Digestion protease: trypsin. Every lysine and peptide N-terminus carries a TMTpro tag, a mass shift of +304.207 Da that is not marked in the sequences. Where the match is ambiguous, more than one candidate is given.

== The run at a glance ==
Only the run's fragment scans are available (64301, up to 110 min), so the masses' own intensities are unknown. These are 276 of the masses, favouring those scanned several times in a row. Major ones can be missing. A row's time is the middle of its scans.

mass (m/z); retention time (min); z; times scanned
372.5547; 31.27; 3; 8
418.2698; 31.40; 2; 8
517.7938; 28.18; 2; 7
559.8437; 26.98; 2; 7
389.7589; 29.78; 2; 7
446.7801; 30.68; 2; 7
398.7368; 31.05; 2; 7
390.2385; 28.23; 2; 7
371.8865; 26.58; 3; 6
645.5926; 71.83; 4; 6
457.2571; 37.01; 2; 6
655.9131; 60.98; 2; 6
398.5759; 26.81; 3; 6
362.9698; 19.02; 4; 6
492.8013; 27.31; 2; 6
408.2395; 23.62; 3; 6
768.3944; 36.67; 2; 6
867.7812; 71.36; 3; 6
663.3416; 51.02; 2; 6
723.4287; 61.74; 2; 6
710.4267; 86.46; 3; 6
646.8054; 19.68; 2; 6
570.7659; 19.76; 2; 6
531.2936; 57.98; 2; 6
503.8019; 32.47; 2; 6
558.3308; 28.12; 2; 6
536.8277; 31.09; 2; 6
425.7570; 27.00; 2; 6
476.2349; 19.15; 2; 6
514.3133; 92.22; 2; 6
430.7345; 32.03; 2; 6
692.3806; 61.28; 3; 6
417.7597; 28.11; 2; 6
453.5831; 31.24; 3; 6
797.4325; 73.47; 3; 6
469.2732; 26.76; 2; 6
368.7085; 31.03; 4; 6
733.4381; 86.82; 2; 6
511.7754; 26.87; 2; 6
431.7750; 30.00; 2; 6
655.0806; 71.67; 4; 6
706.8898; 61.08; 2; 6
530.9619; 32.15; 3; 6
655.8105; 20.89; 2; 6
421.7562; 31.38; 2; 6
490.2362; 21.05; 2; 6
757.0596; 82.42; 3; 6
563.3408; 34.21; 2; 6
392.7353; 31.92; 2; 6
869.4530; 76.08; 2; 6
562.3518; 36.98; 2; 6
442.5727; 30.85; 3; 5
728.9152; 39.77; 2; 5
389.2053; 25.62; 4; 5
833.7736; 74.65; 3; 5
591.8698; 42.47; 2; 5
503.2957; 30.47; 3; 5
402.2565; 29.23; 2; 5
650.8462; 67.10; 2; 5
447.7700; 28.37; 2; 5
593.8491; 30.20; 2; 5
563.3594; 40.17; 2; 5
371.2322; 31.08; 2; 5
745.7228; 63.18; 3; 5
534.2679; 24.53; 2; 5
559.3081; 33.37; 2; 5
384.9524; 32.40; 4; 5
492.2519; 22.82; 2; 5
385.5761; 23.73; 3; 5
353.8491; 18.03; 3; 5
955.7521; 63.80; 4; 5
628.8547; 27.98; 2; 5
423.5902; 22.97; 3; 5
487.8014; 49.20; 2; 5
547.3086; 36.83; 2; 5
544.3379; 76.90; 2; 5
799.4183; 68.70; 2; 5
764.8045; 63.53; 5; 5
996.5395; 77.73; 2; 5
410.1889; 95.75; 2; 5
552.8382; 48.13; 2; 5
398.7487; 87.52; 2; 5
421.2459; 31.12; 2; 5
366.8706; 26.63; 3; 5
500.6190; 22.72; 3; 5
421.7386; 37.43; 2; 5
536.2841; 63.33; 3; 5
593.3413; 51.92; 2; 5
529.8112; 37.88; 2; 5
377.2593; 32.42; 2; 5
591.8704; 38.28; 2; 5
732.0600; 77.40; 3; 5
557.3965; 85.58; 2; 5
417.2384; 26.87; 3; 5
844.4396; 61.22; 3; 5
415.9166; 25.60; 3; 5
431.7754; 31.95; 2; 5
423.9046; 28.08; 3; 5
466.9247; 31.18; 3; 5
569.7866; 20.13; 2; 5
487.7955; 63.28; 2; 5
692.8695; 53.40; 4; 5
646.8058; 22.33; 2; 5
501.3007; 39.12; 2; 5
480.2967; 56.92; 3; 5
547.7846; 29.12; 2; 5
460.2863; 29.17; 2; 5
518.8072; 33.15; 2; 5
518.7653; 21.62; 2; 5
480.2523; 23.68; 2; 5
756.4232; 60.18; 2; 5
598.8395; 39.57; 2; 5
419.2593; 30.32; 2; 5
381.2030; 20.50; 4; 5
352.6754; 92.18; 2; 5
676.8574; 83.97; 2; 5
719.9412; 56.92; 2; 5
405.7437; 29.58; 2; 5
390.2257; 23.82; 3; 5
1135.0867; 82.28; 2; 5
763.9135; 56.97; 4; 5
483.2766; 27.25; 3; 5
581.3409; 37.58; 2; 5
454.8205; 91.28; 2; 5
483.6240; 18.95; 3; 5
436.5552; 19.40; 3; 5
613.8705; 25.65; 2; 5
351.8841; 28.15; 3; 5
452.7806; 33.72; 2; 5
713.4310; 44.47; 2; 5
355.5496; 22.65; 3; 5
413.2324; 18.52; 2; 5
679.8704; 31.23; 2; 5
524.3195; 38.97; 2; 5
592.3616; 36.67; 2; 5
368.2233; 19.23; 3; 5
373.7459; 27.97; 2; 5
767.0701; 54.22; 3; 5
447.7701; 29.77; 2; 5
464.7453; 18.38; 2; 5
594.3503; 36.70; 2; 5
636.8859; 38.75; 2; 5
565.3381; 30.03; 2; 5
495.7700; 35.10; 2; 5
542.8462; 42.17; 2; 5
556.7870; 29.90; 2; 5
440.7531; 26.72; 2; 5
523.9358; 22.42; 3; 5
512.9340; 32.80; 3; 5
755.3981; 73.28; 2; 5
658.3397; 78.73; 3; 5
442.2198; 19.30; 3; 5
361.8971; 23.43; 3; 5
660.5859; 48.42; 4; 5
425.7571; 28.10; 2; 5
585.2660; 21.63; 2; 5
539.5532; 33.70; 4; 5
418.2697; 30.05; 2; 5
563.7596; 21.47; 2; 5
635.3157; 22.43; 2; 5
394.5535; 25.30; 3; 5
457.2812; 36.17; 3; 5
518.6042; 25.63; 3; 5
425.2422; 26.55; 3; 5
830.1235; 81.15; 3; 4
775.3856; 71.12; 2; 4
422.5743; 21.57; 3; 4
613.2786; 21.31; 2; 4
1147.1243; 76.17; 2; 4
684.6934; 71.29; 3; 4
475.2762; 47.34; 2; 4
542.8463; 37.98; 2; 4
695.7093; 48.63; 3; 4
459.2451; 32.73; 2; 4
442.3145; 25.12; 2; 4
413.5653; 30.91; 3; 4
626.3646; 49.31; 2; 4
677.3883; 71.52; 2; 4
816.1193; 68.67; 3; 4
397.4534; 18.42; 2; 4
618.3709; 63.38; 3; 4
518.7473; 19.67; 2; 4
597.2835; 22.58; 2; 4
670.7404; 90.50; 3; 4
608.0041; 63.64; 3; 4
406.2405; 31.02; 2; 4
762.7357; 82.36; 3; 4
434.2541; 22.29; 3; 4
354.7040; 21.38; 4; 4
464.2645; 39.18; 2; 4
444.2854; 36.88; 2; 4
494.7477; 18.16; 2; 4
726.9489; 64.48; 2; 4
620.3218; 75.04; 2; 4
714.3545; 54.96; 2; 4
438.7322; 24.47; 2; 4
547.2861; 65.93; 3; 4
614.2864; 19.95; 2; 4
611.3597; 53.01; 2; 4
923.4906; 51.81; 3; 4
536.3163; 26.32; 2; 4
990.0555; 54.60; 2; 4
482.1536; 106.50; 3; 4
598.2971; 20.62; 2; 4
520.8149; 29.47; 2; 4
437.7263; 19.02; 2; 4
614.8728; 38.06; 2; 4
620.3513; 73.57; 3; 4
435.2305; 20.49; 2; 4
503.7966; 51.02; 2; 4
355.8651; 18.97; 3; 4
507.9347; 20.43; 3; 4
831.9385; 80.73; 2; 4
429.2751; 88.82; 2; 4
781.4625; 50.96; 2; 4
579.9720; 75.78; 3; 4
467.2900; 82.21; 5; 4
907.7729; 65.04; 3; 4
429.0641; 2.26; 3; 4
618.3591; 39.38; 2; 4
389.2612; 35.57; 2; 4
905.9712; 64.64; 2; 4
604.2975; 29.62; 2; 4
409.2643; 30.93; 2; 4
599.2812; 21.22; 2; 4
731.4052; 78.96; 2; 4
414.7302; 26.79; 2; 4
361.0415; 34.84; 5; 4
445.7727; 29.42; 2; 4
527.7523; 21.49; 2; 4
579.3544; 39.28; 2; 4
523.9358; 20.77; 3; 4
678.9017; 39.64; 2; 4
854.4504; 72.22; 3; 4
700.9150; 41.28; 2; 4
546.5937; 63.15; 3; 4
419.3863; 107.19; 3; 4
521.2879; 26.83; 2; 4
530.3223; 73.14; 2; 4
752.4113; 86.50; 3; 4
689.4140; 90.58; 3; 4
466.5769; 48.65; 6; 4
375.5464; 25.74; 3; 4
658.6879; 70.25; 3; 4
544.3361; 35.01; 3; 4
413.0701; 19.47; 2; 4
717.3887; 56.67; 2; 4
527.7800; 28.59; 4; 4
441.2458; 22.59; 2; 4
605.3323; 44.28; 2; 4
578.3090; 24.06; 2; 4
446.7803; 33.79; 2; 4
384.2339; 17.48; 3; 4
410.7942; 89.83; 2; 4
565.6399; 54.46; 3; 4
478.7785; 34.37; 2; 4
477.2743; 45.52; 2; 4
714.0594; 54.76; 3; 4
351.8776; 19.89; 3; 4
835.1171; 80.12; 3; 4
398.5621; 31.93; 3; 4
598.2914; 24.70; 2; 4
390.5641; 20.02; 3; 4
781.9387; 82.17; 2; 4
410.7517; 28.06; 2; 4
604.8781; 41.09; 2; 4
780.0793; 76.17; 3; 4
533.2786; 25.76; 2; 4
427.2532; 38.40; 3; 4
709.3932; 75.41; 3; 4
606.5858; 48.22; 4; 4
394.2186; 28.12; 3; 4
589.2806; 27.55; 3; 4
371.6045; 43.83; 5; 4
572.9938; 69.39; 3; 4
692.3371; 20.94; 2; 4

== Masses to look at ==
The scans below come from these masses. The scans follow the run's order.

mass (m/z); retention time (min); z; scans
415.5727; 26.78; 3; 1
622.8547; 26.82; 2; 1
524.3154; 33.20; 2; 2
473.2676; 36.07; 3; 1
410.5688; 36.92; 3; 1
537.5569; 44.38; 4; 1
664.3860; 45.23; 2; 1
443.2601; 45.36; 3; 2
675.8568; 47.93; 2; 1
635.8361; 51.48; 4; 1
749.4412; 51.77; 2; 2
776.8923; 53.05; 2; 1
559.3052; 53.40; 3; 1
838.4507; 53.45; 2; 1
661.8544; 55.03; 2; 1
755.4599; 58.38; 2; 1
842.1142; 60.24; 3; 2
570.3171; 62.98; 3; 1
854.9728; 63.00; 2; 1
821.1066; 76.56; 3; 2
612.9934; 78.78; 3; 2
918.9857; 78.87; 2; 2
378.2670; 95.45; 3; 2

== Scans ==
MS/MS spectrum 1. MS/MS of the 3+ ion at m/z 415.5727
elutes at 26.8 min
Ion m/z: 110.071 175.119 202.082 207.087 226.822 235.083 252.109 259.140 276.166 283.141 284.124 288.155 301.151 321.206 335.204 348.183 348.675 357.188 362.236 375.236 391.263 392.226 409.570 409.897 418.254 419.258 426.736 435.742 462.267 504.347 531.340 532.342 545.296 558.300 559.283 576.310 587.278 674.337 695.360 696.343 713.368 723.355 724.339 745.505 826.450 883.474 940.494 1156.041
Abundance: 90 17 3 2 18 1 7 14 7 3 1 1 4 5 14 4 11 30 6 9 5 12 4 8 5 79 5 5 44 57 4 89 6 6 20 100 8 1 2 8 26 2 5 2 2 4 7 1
Ions assigned:
imm H	110.071
y1	175.119
int. NS	202.082
int. HN	252.109
y2-NH3	259.140
y2	276.166
int. NSV-H2O	283.141
int. SVT	288.155
int. NSV	301.151
b4++	335.204
y6-H2O++	348.183
y6-NH3++	348.675
y6++	357.188
b1	362.236
y3	375.236
a2	391.263
b5++	392.226
precursor-H2O+++	409.570
precursor-NH3+++	409.897
b2	419.258
b6-H2O++	426.736
b6++	435.742
y4	462.267
a3	504.347
b3	532.342
y5-H2O	558.300
y5-NH3	559.283
y5	576.310
y6-H2O	695.360
y6-NH3	696.343
y6	713.368
y7	826.450
y8	883.474
Putative IDs:
* GGIHNSVTR (prob. 0.99)

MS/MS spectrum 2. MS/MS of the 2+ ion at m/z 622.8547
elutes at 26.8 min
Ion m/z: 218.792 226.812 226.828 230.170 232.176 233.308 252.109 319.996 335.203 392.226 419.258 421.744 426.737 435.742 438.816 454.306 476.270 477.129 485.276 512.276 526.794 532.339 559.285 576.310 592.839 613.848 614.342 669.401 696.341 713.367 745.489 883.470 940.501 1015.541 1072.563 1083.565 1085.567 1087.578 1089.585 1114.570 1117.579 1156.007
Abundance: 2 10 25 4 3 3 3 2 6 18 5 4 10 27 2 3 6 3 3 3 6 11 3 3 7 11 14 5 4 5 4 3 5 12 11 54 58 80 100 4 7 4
The same neutral mass as scan 1, at another charge and at about the same time. The peaks in common include scan 1's b2, b3, b4++, b5++, b6++, y5, y6 and y8.
Ions assigned:
b4++	335.203
b5++	392.226
b2	419.258
b6-H2O++	426.737
b6++	435.742
b7-H2O++	476.270
b7++	485.276
b8-H2O++	526.794
b3	532.339
y5-NH3	559.285
y5	576.310
precursor-H2O++	613.848
precursor-NH3++	614.342
b4	669.401
y6-NH3	696.341
y6	713.367
y8	883.470
Putative IDs:
* GGIHNSVTR (prob. 0.99)

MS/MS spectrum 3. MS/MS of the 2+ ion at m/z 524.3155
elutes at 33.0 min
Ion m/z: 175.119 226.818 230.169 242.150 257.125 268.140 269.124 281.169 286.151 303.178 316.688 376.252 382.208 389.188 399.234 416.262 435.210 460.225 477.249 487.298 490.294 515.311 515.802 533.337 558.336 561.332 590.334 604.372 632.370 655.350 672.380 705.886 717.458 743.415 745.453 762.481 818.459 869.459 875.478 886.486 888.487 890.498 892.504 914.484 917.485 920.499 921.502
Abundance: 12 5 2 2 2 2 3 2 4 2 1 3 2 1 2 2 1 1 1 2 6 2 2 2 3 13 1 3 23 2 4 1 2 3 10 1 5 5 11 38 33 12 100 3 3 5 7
Ions assigned:
y1	175.119
int. NAA	257.125
y2-NH3	286.151
y2	303.178
b1	376.252
y3-NH3	399.234
y3	416.262
y4	487.298
b2	490.294
precursor-H2O++	515.311
precursor-NH3++	515.802
a3	533.337
y5	558.336
b3	561.332
a4	604.372
b4	632.370
y6-NH3	655.350
y6	672.380
a5	717.458
b5	745.453
Putative IDs:
* ANAALQR (prob. 0.95)

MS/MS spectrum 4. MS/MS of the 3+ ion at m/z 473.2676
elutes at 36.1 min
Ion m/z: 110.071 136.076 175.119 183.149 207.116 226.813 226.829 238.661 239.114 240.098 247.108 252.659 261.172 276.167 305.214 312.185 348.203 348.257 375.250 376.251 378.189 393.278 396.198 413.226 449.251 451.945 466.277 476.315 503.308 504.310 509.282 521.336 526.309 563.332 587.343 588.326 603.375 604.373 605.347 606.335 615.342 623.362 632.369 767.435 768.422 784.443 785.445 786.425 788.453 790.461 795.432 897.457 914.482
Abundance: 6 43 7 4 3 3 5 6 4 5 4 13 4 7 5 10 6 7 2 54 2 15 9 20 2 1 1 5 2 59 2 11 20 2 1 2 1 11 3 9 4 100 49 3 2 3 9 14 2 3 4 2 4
Ions assigned:
imm H	110.071
imm Y	136.076
y1	175.119
y3++	207.116
int. HT	239.114
y2	276.167
whole tag	305.214
y5++	312.185
int. PLH	348.203
a1	348.257
b1	376.251
y3-NH3	396.198
y3	413.226
int. PLHT	449.251
a2	476.315
b2	504.310
y4-NH3	509.282
y4	526.309
a3	604.373
y5-H2O	605.347
y5-NH3	606.335
b3-NH3	615.342
y5	623.362
b3	632.369
a4	767.435
y6-H2O	768.422
y6	786.425
b4	795.432
y7-NH3	897.457
y7	914.482
Putative IDs:
* AQQYPLHTR (prob. 0.99)

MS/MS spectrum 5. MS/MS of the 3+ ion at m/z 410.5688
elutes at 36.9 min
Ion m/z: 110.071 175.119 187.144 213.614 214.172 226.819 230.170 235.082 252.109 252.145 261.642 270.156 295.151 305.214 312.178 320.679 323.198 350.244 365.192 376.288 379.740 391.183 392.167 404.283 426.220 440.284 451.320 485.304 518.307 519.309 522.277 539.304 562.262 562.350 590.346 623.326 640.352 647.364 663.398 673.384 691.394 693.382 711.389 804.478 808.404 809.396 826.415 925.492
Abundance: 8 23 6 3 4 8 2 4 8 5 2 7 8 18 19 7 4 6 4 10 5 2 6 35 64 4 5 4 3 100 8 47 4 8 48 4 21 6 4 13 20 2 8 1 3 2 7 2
Ions assigned:
imm H	110.071
y1	175.119
y3++	213.614
int. NH	252.109
y4-NH3++	261.642
y4++	270.156
y2-NH3	295.151
whole tag	305.214
y2	312.178
y5++	320.679
int. LNH	365.192
a1	376.288
b1	404.283
y3	426.220
b2	519.309
y4-NH3	522.277
y4	539.304
a3	562.350
b3	590.346
y5-NH3	623.326
y5	640.352
a4	663.398
b4-H2O	673.384
b4	691.394
y6-H2O	693.382
y6	711.389
b5	804.478
y7-H2O	808.404
y7-NH3	809.396
y7	826.415
Putative IDs:
* VDATLNHR (prob. 0.99)

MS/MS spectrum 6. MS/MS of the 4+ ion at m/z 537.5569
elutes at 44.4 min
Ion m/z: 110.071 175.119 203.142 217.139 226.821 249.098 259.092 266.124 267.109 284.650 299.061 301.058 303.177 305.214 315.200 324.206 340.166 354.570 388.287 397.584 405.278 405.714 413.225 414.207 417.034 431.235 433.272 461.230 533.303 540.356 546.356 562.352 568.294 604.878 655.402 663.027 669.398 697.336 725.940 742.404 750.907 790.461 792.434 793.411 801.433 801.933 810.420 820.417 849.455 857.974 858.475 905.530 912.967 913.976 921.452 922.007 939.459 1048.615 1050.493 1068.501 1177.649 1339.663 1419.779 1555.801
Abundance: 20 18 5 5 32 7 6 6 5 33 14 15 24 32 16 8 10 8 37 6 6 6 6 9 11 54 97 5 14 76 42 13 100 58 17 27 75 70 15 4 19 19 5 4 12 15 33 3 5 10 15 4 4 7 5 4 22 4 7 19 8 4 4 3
Ions assigned:
imm H	110.071
y1	175.119
int. EH-H2O	249.098
int. EE	259.092
int. HQ	266.124
int. EH	267.109
y4++	284.650
y2	303.177
whole tag	305.214
y5-H2O++	340.166
a1	405.278
y6++	405.714
y3-H2O	413.225
y3-NH3	414.207
y3	431.235
b1	433.272
y7-H2O++	461.230
precursor-NH3++++	533.303
b4++	540.356
b2	546.356
int. KE	562.352
y4	568.294
b5++	604.878
b6++	669.398
y5	697.336
b7++	725.940
y9++	750.907
b8++	790.461
y10++	801.433
y10++ 13C	801.933
y6	810.420
y11-NH3++	849.455
y11++	857.974
y11++ 13C	858.475
y7-H2O	921.452
y7	939.459
y8-H2O	1050.493
y8	1068.501
Putative IDs:
* QLTKEEIEHQQR (prob. 0.99)

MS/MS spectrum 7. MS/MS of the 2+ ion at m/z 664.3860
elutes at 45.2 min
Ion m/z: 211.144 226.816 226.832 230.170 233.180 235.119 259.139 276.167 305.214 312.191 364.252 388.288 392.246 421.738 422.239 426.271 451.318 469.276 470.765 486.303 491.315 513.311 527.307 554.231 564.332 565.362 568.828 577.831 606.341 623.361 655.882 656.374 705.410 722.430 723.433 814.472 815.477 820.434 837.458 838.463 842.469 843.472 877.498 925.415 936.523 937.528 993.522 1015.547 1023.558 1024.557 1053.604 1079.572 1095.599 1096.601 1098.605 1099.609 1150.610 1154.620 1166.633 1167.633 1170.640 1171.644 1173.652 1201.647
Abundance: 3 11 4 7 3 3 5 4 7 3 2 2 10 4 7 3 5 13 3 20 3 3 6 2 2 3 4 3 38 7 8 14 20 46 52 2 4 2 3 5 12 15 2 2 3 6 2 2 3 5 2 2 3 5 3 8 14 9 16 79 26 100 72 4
Ions assigned:
y2-NH3	259.139
y2	276.167
whole tag	305.214
int. PLT	312.191
a1	364.252
b1	392.246
b5++	421.738
y4-NH3	469.276
y4	486.303
b2	491.315
b3	606.341
y5	623.361
b4	705.410
y6	722.430
a5	814.472
y7-NH3	820.434
y7	837.458
b5	842.469
y8	936.523
Putative IDs:
* SVDVHPLTR (prob. 0.99)

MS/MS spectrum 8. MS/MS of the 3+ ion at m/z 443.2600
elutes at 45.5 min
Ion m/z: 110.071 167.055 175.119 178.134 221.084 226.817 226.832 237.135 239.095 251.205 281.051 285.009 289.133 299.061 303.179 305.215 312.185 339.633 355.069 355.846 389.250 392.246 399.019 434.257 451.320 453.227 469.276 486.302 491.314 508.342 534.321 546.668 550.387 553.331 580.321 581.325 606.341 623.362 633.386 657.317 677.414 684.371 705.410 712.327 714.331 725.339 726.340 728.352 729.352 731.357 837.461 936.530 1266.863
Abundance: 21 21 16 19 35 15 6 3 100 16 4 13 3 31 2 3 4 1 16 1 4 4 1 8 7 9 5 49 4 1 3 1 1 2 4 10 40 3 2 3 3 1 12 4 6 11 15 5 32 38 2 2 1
Same neutral mass as scan 7, in a different charge state and at about the same time. Recurring here: that scan's b1, b2, b3, b4, y4, y5, y7 and y8.
Ions assigned:
imm H	110.071
y1	175.119
y5-H2O++	303.179
whole tag	305.215
y5++	312.185
y3	389.250
b1	392.246
y4-NH3	469.276
y4	486.302
b2	491.314
b3	606.341
y5	623.362
a4	677.414
b4	705.410
y7	837.461
y8	936.530
Putative IDs:
* SVDVHPLTR (prob. 0.99)

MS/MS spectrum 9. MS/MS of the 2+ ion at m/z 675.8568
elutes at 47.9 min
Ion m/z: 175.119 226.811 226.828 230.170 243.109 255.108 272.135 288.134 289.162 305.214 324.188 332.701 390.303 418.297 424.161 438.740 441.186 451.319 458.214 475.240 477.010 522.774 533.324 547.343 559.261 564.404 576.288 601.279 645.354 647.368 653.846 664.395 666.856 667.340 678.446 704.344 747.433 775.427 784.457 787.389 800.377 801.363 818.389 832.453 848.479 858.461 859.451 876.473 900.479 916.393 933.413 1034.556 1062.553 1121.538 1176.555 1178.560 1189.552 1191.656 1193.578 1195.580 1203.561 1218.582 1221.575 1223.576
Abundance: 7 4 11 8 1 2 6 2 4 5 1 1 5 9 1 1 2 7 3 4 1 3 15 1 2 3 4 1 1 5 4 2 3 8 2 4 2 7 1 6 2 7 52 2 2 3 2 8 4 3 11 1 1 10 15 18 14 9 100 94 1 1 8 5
Ions assigned:
y1	175.119
y2-NH3	272.135
y2	289.162
whole tag	305.214
a1	390.303
b1	418.297
y3-NH3	458.214
y3	475.240
b2	533.324
y4-NH3	559.261
y4	576.288
b3	647.368
precursor-H2O++	666.856
precursor-NH3++	667.340
y5	704.344
a4	747.433
b4	775.427
y6-H2O	800.377
y6-NH3	801.363
y6	818.389
a5	848.479
b5-H2O	858.461
b5-NH3	859.451
b5	876.473
y7-NH3	916.393
y7	933.413
a6	1034.556
b6	1062.553
Putative IDs:
* IDNQTWNR (prob. 0.99)

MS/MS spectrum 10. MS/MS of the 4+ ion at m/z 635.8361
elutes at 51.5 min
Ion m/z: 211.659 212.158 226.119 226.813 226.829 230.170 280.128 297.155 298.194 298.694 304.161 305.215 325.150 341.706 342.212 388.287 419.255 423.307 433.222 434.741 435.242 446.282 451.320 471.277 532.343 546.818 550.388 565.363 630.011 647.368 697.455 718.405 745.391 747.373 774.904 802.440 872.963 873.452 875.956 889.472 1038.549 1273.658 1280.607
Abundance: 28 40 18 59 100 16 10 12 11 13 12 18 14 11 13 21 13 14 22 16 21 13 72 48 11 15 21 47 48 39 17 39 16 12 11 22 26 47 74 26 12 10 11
Ions assigned:
int. PQA	297.155
whole tag	305.215
b1	419.255
y1	451.320
b2	532.343
y2	565.363
b3	647.368
b4	718.405
b9	1280.607
Putative IDs:
* NIDAM[Oxidation]AQSEPQASQAINK (prob. 0.90)

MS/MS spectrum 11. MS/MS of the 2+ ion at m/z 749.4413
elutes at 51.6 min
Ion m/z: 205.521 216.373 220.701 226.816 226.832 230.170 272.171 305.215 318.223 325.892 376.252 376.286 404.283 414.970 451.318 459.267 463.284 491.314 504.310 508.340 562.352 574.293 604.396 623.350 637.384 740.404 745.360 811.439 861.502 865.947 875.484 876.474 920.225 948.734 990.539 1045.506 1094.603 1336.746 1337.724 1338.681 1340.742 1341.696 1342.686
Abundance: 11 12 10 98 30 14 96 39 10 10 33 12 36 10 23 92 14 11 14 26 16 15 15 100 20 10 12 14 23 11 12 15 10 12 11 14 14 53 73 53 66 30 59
Ions assigned:
whole tag	305.215
a1	376.286
b1	404.283
y1	451.318
b2	491.314
y2	508.340
b3	604.396
y3	637.384
b5	861.502
y5-H2O	876.474
b6	990.539
y7	1094.603
Putative IDs:
* VSLQEEGK (prob. 0.99)

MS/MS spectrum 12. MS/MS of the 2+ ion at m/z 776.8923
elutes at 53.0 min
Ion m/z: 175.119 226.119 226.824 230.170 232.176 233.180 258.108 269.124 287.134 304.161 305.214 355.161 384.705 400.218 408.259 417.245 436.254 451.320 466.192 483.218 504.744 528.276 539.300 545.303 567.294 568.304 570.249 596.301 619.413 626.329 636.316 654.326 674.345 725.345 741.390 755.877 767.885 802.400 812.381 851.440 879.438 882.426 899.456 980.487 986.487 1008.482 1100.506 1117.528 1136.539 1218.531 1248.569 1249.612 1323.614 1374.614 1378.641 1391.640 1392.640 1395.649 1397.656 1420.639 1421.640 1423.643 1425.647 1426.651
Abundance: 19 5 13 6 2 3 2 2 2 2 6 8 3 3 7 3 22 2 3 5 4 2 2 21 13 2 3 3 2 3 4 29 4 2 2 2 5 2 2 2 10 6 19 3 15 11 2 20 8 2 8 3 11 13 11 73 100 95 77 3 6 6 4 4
Ions assigned:
y1	175.119
y2-NH3	287.134
y2	304.161
whole tag	305.214
int. PQE	355.161
y3-NH3	400.218
a1	408.259
y3	417.245
b1	436.254
int. PQEQ	483.218
y4-NH3	528.276
a2	539.300
y4	545.303
b2	567.294
int. PQEQL	596.301
a3	626.329
b3-H2O	636.316
b3	654.326
y5	674.345
int. PQEQLE	725.345
precursor-H2O++	767.885
y6	802.400
a5	851.440
b5	879.438
y7-NH3	882.426
y7	899.456
a6	980.487
y8	986.487
b6	1008.482
y9-NH3	1100.506
y9	1117.528
b7	1136.539
b8	1249.612
Putative IDs:
* MMSPQEQLER (prob. 0.99)

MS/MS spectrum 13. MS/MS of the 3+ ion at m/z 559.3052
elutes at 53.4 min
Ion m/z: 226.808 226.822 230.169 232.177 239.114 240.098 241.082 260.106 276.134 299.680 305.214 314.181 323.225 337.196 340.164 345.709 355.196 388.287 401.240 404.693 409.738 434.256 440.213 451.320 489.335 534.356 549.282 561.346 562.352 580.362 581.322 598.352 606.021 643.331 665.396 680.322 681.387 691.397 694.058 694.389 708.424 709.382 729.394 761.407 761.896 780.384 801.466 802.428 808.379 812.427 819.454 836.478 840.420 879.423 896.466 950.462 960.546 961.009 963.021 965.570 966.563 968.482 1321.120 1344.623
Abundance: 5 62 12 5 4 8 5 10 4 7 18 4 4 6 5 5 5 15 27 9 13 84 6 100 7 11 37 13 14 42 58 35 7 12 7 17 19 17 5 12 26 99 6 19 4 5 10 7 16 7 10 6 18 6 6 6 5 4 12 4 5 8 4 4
Ions assigned:
int. QM	260.106
int. FQ	276.134
whole tag	305.214
y3-H2O++	345.709
y4-H2O++	409.738
b1	434.256
y1	451.320
y2-H2O	562.352
y2	580.362
b2	581.322
a3	681.387
y3-NH3	691.397
y3	708.424
b3	709.382
a4	812.427
y4-NH3	819.454
y4	836.478
b4	840.420
b5-H2O	950.462
b5	968.482
Putative IDs:
* EFQMQQEK (prob. 0.99)
Looks chimeric with: EDMQAAMM[Oxidation]K [z=3] - b2 549.282, y2 598.352, b3 680.322, y3 729.394, b4 808.379, b5 879.423

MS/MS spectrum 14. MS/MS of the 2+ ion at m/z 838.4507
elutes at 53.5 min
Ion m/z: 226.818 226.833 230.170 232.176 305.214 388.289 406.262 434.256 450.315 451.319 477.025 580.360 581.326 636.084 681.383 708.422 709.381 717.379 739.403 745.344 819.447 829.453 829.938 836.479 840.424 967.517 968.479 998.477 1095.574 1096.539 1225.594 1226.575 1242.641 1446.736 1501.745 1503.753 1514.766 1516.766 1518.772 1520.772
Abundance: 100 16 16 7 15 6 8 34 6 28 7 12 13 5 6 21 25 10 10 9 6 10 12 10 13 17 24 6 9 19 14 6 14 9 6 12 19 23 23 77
The same neutral mass as scan 13, in a different charge state and at about the same time. The peaks in common include that scan's b2, b3, b4, b5, y1, y2, y3 and y4.
Ions assigned:
whole tag	305.214
a1	406.262
b1	434.256
y1	451.319
y2	580.360
b2	581.326
a3	681.383
y3	708.422
b3	709.381
y4-NH3	819.447
precursor-H2O++	829.453
precursor-NH3++	829.938
y4	836.479
b4	840.424
y5	967.517
b5	968.479
y6	1095.574
b6	1096.539
b7	1225.594
y7	1242.641
Putative IDs:
* EFQMQQEK (prob. 0.99)

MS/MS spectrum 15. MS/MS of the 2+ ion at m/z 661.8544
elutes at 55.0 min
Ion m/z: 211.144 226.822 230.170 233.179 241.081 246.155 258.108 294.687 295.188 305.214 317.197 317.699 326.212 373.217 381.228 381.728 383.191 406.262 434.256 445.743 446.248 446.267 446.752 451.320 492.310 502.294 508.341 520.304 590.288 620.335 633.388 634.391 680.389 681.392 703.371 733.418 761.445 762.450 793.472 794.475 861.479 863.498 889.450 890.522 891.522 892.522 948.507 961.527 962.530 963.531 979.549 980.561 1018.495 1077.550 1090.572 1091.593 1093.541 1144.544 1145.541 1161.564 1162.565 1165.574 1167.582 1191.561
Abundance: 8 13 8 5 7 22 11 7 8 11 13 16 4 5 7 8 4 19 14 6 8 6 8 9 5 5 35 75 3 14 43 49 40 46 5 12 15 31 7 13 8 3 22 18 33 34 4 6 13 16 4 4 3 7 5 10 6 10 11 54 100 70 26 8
Ions assigned:
y2	246.155
whole tag	305.214
a1	406.262
b1	434.256
y5	590.288
b2	620.335
y6	703.371
b3	733.418
b4	861.479
y7	889.450
b5	948.507
b6	1077.550
Putative IDs:
* EWLQSEAR (prob. 0.90)

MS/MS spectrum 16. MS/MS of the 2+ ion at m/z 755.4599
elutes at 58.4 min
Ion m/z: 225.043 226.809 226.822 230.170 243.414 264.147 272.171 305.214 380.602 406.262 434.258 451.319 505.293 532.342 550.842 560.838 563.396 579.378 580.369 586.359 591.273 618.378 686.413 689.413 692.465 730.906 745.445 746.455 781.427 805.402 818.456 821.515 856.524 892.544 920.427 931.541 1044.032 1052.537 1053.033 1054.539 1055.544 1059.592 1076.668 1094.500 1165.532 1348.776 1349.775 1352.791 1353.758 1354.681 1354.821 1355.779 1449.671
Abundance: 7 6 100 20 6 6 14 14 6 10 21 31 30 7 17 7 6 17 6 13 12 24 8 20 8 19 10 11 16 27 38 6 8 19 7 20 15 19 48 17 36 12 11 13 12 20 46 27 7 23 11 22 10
Ions assigned:
whole tag	305.214
a1	406.262
b1	434.258
y1	451.319
b2	505.293
y2	579.378
b3	618.378
b4	689.413
y3	692.465
precursor-H2O++	746.455
b5	818.456
y5	892.544
b6	931.541
b7	1059.592
y7	1076.668
Putative IDs:
* EAIAEIQK (prob. 0.99)

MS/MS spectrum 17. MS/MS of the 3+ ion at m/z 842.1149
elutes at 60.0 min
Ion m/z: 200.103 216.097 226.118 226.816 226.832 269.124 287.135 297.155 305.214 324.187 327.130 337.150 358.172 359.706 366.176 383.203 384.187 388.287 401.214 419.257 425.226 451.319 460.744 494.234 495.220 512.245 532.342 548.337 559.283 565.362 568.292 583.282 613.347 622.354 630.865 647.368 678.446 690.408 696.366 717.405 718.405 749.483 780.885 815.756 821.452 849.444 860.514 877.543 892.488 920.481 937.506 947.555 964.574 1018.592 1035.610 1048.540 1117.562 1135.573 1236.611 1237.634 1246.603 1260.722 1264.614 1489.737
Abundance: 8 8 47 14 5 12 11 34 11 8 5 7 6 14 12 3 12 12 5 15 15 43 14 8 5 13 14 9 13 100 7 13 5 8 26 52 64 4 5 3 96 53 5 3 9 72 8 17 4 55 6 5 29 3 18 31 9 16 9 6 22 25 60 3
Against scan 10, the neutral mass is about 15.99 Da lighter. Shared peaks include that scan's b1, b2, b3, b4, y1 and y2. Shifted by that mass: that scan's b9 to 1264.614.
Ions assigned:
int. AQ	200.103
int. QS	216.097
int. PQ	226.118
int. AQS-H2O	269.124
int. AQS	287.135
int. PQA	297.155
whole tag	305.214
int. ASQA	358.172
int. PQAS	384.187
b1	419.257
y1	451.319
int. PQASQ	512.245
b2	532.342
y2-NH3	548.337
y2	565.362
int. PQASQA	583.282
y9-NH3++	622.354
y9++	630.865
b3	647.368
y3	678.446
a4	690.408
b4	718.405
y4	749.483
a5	821.452
b5	849.444
y5-NH3	860.514
y5	877.543
a6	892.488
b6	920.481
y6-NH3	947.555
y6	964.574
y7-NH3	1018.592
y7	1035.610
b7	1048.540
b8-H2O	1117.562
b8	1135.573
b9-H2O	1246.603
y9	1260.722
b9	1264.614
b11	1489.737
Putative IDs:
* NIDAMAQSEPQASQAINK (prob. 0.99)

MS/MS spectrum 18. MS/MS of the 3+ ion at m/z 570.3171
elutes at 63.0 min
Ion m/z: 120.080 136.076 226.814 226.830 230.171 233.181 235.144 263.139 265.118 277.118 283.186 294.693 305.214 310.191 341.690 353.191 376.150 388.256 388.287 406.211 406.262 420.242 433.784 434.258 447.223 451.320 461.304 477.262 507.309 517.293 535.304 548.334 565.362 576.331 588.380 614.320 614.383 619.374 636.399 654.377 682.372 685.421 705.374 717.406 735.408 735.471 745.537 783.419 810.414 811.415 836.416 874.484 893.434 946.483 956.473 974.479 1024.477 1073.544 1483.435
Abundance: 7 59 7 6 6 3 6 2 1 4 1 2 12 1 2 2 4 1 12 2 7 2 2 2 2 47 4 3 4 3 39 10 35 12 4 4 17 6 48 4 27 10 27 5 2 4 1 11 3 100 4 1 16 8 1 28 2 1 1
Ions assigned:
imm F	120.080
imm Y	136.076
int. YV-CO	235.144
int. YV	263.139
int. EF	277.118
y2++	283.186
whole tag	305.214
y3-NH3++	310.191
b1	406.262
y1	451.320
a2	507.309
b2-H2O	517.293
b2	535.304
y2-NH3	548.334
y2	565.362
y3-NH3	619.374
y3	636.399
a3	654.377
b3	682.372
y4	735.471
a4	783.419
b4	811.415
a5	946.483
b5-H2O	956.473
b5	974.479
b6	1073.544
Putative IDs:
* TEFEYVANK (prob. 0.99)
Looks chimeric with: DGVEMGMAYK [z=3] - b2 477.262, b3 576.331, y2 614.383, y3 685.421, b4 705.374, b5 836.416, b6 893.434, b7 1024.477

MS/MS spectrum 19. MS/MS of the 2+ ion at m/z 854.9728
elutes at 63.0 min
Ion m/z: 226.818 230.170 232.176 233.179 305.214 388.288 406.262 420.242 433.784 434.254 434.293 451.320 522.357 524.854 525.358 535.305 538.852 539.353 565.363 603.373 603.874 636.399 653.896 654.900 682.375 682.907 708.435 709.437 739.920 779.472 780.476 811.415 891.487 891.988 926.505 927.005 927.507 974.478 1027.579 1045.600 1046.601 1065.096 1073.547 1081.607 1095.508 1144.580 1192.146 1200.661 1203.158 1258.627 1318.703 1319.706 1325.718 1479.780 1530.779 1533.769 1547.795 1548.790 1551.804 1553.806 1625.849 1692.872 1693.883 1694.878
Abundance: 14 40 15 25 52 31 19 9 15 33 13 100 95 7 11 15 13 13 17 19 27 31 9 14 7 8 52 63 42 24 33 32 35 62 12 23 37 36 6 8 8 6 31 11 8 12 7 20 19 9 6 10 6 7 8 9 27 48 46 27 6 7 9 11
Same neutral mass as scan 18, at another charge and at about the same time. Shared peaks include that scan's b2, b3, b4, b5, b6, y1, y2 and y3.
Ions assigned:
whole tag	305.214
b1	406.262
y1-NH3	434.293
y1	451.320
b2	535.305
y2	565.363
y3	636.399
b3	682.375
b4	811.415
b5	974.478
y6	1027.579
b6	1073.547
b7	1144.580
b8	1258.627
Putative IDs:
* TEFEYVANK (prob. 0.99)

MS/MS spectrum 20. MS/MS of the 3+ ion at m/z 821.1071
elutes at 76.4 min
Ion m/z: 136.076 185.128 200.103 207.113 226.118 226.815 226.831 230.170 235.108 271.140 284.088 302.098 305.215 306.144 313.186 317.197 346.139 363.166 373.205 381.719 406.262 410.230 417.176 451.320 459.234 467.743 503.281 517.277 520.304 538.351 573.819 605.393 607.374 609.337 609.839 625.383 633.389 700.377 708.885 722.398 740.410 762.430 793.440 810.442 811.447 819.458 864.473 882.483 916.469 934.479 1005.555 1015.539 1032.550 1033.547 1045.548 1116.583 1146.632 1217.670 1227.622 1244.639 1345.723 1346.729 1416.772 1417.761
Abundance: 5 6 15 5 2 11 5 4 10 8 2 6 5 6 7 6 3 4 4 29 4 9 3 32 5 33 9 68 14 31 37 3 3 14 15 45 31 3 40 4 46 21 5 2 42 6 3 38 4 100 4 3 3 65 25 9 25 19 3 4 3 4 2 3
Ions assigned:
imm Y	136.076
int. LA	185.128
int. AQ	200.103
int. AY-CO	207.113
int. AY	235.108
int. AQA	271.140
int. EGD-H2O	284.088
int. EGD	302.098
whole tag	305.215
int. AYA	306.144
int. LAQ	313.186
int. QAY	363.166
b1	406.262
y1	451.320
b2-NH3	503.281
b2	520.304
y2	538.351
a3	605.393
y3-H2O	607.374
y3	625.383
b3	633.389
y4-H2O	722.398
y4	740.410
b4	762.430
y5-H2O	793.440
y5	811.447
b5	819.458
y6-H2O	864.473
y6	882.483
b6-H2O	916.469
b6	934.479
a7	1005.555
b7-H2O	1015.539
b7	1033.547
y7	1045.548
y8	1116.583
b8	1146.632
b9	1217.670
y9-NH3	1227.622
y9	1244.639
b10	1345.723
b10 13C	1346.729
b11	1416.772
Putative IDs:
* TNLEGDVLAQAYAADSSK (prob. 0.99)

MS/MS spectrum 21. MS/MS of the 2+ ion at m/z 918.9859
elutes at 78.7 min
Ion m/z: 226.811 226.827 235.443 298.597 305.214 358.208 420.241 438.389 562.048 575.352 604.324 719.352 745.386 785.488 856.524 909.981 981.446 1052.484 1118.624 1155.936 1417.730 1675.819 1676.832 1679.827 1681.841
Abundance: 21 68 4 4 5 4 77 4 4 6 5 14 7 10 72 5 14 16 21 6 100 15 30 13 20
Ions assigned:
whole tag	305.214
y3-NH3	358.208
b1	420.241
y5	575.352
b3	604.324
b4	719.352
y7	785.488
y8	856.524
precursor-H2O++	909.981
b6	981.446
b7	1052.484
y10	1118.624
y13	1417.730
Putative IDs:
* DPSDFDAPITVLSR (prob. 0.90)

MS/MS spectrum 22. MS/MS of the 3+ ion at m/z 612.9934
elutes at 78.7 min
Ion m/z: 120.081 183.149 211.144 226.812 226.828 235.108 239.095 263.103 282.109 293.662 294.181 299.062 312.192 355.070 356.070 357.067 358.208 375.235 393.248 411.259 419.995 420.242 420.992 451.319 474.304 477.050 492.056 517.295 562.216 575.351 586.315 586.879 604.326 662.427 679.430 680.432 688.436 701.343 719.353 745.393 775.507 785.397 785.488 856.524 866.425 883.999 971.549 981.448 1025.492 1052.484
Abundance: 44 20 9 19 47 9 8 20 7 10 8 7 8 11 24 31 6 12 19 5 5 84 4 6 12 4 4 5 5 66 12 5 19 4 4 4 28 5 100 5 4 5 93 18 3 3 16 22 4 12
The same neutral mass as scan 21, at another charge and at about the same time. The peaks in common include that scan's b1, b3, b4, b6, b7, y5, y7 and y8.
Ions assigned:
imm F	120.081
int. PI-CO	183.149
int. PI	211.144
int. DF-CO	235.108
int. DF	263.103
int. PIT-H2O	294.181
int. PIT	312.192
y3-NH3	358.208
y3	375.235
y7++	393.248
int. PITV	411.259
b1	420.242
y4	474.304
b2	517.295
int. PSDFD	562.216
y5	575.351
b3-H2O	586.315
b3	604.326
y6	688.436
b4-H2O	701.343
b4	719.353
y7	785.488
y8	856.524
b5	866.425
y9	971.549
b6	981.448
b7	1052.484
Putative IDs:
* DPSDFDAPITVLSR (prob. 0.99)

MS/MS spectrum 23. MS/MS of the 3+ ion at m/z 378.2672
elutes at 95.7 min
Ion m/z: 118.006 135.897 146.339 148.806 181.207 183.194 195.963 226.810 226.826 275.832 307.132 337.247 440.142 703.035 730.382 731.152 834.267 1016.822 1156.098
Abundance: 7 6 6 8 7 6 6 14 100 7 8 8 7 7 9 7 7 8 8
Ions assigned: none
Putative IDs: not identified

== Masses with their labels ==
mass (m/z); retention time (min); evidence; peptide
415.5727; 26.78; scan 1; GGIHNSVTR
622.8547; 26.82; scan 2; GGIHNSVTR
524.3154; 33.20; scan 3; ANAALQR
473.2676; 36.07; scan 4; AQQYPLHTR
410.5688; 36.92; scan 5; VDATLNHR
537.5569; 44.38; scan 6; QLTKEEIEHQQR
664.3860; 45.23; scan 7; SVDVHPLTR
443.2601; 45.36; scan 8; SVDVHPLTR
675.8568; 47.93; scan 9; IDNQTWNR
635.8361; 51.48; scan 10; NIDAM[Oxidation]AQSEPQASQAINK
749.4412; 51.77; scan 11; VSLQEEGK
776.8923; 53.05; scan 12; MMSPQEQLER
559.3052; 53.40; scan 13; EFQMQQEK
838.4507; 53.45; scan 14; EFQMQQEK
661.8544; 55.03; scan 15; EWLQSEAR
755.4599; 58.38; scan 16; EAIAEIQK
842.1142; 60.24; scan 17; NIDAMAQSEPQASQAINK
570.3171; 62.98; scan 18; TEFEYVANK
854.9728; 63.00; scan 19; TEFEYVANK
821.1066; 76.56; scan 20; TNLEGDVLAQAYAADSSK
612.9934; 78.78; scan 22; DPSDFDAPITVLSR
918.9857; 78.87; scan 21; DPSDFDAPITVLSR
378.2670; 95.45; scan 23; no label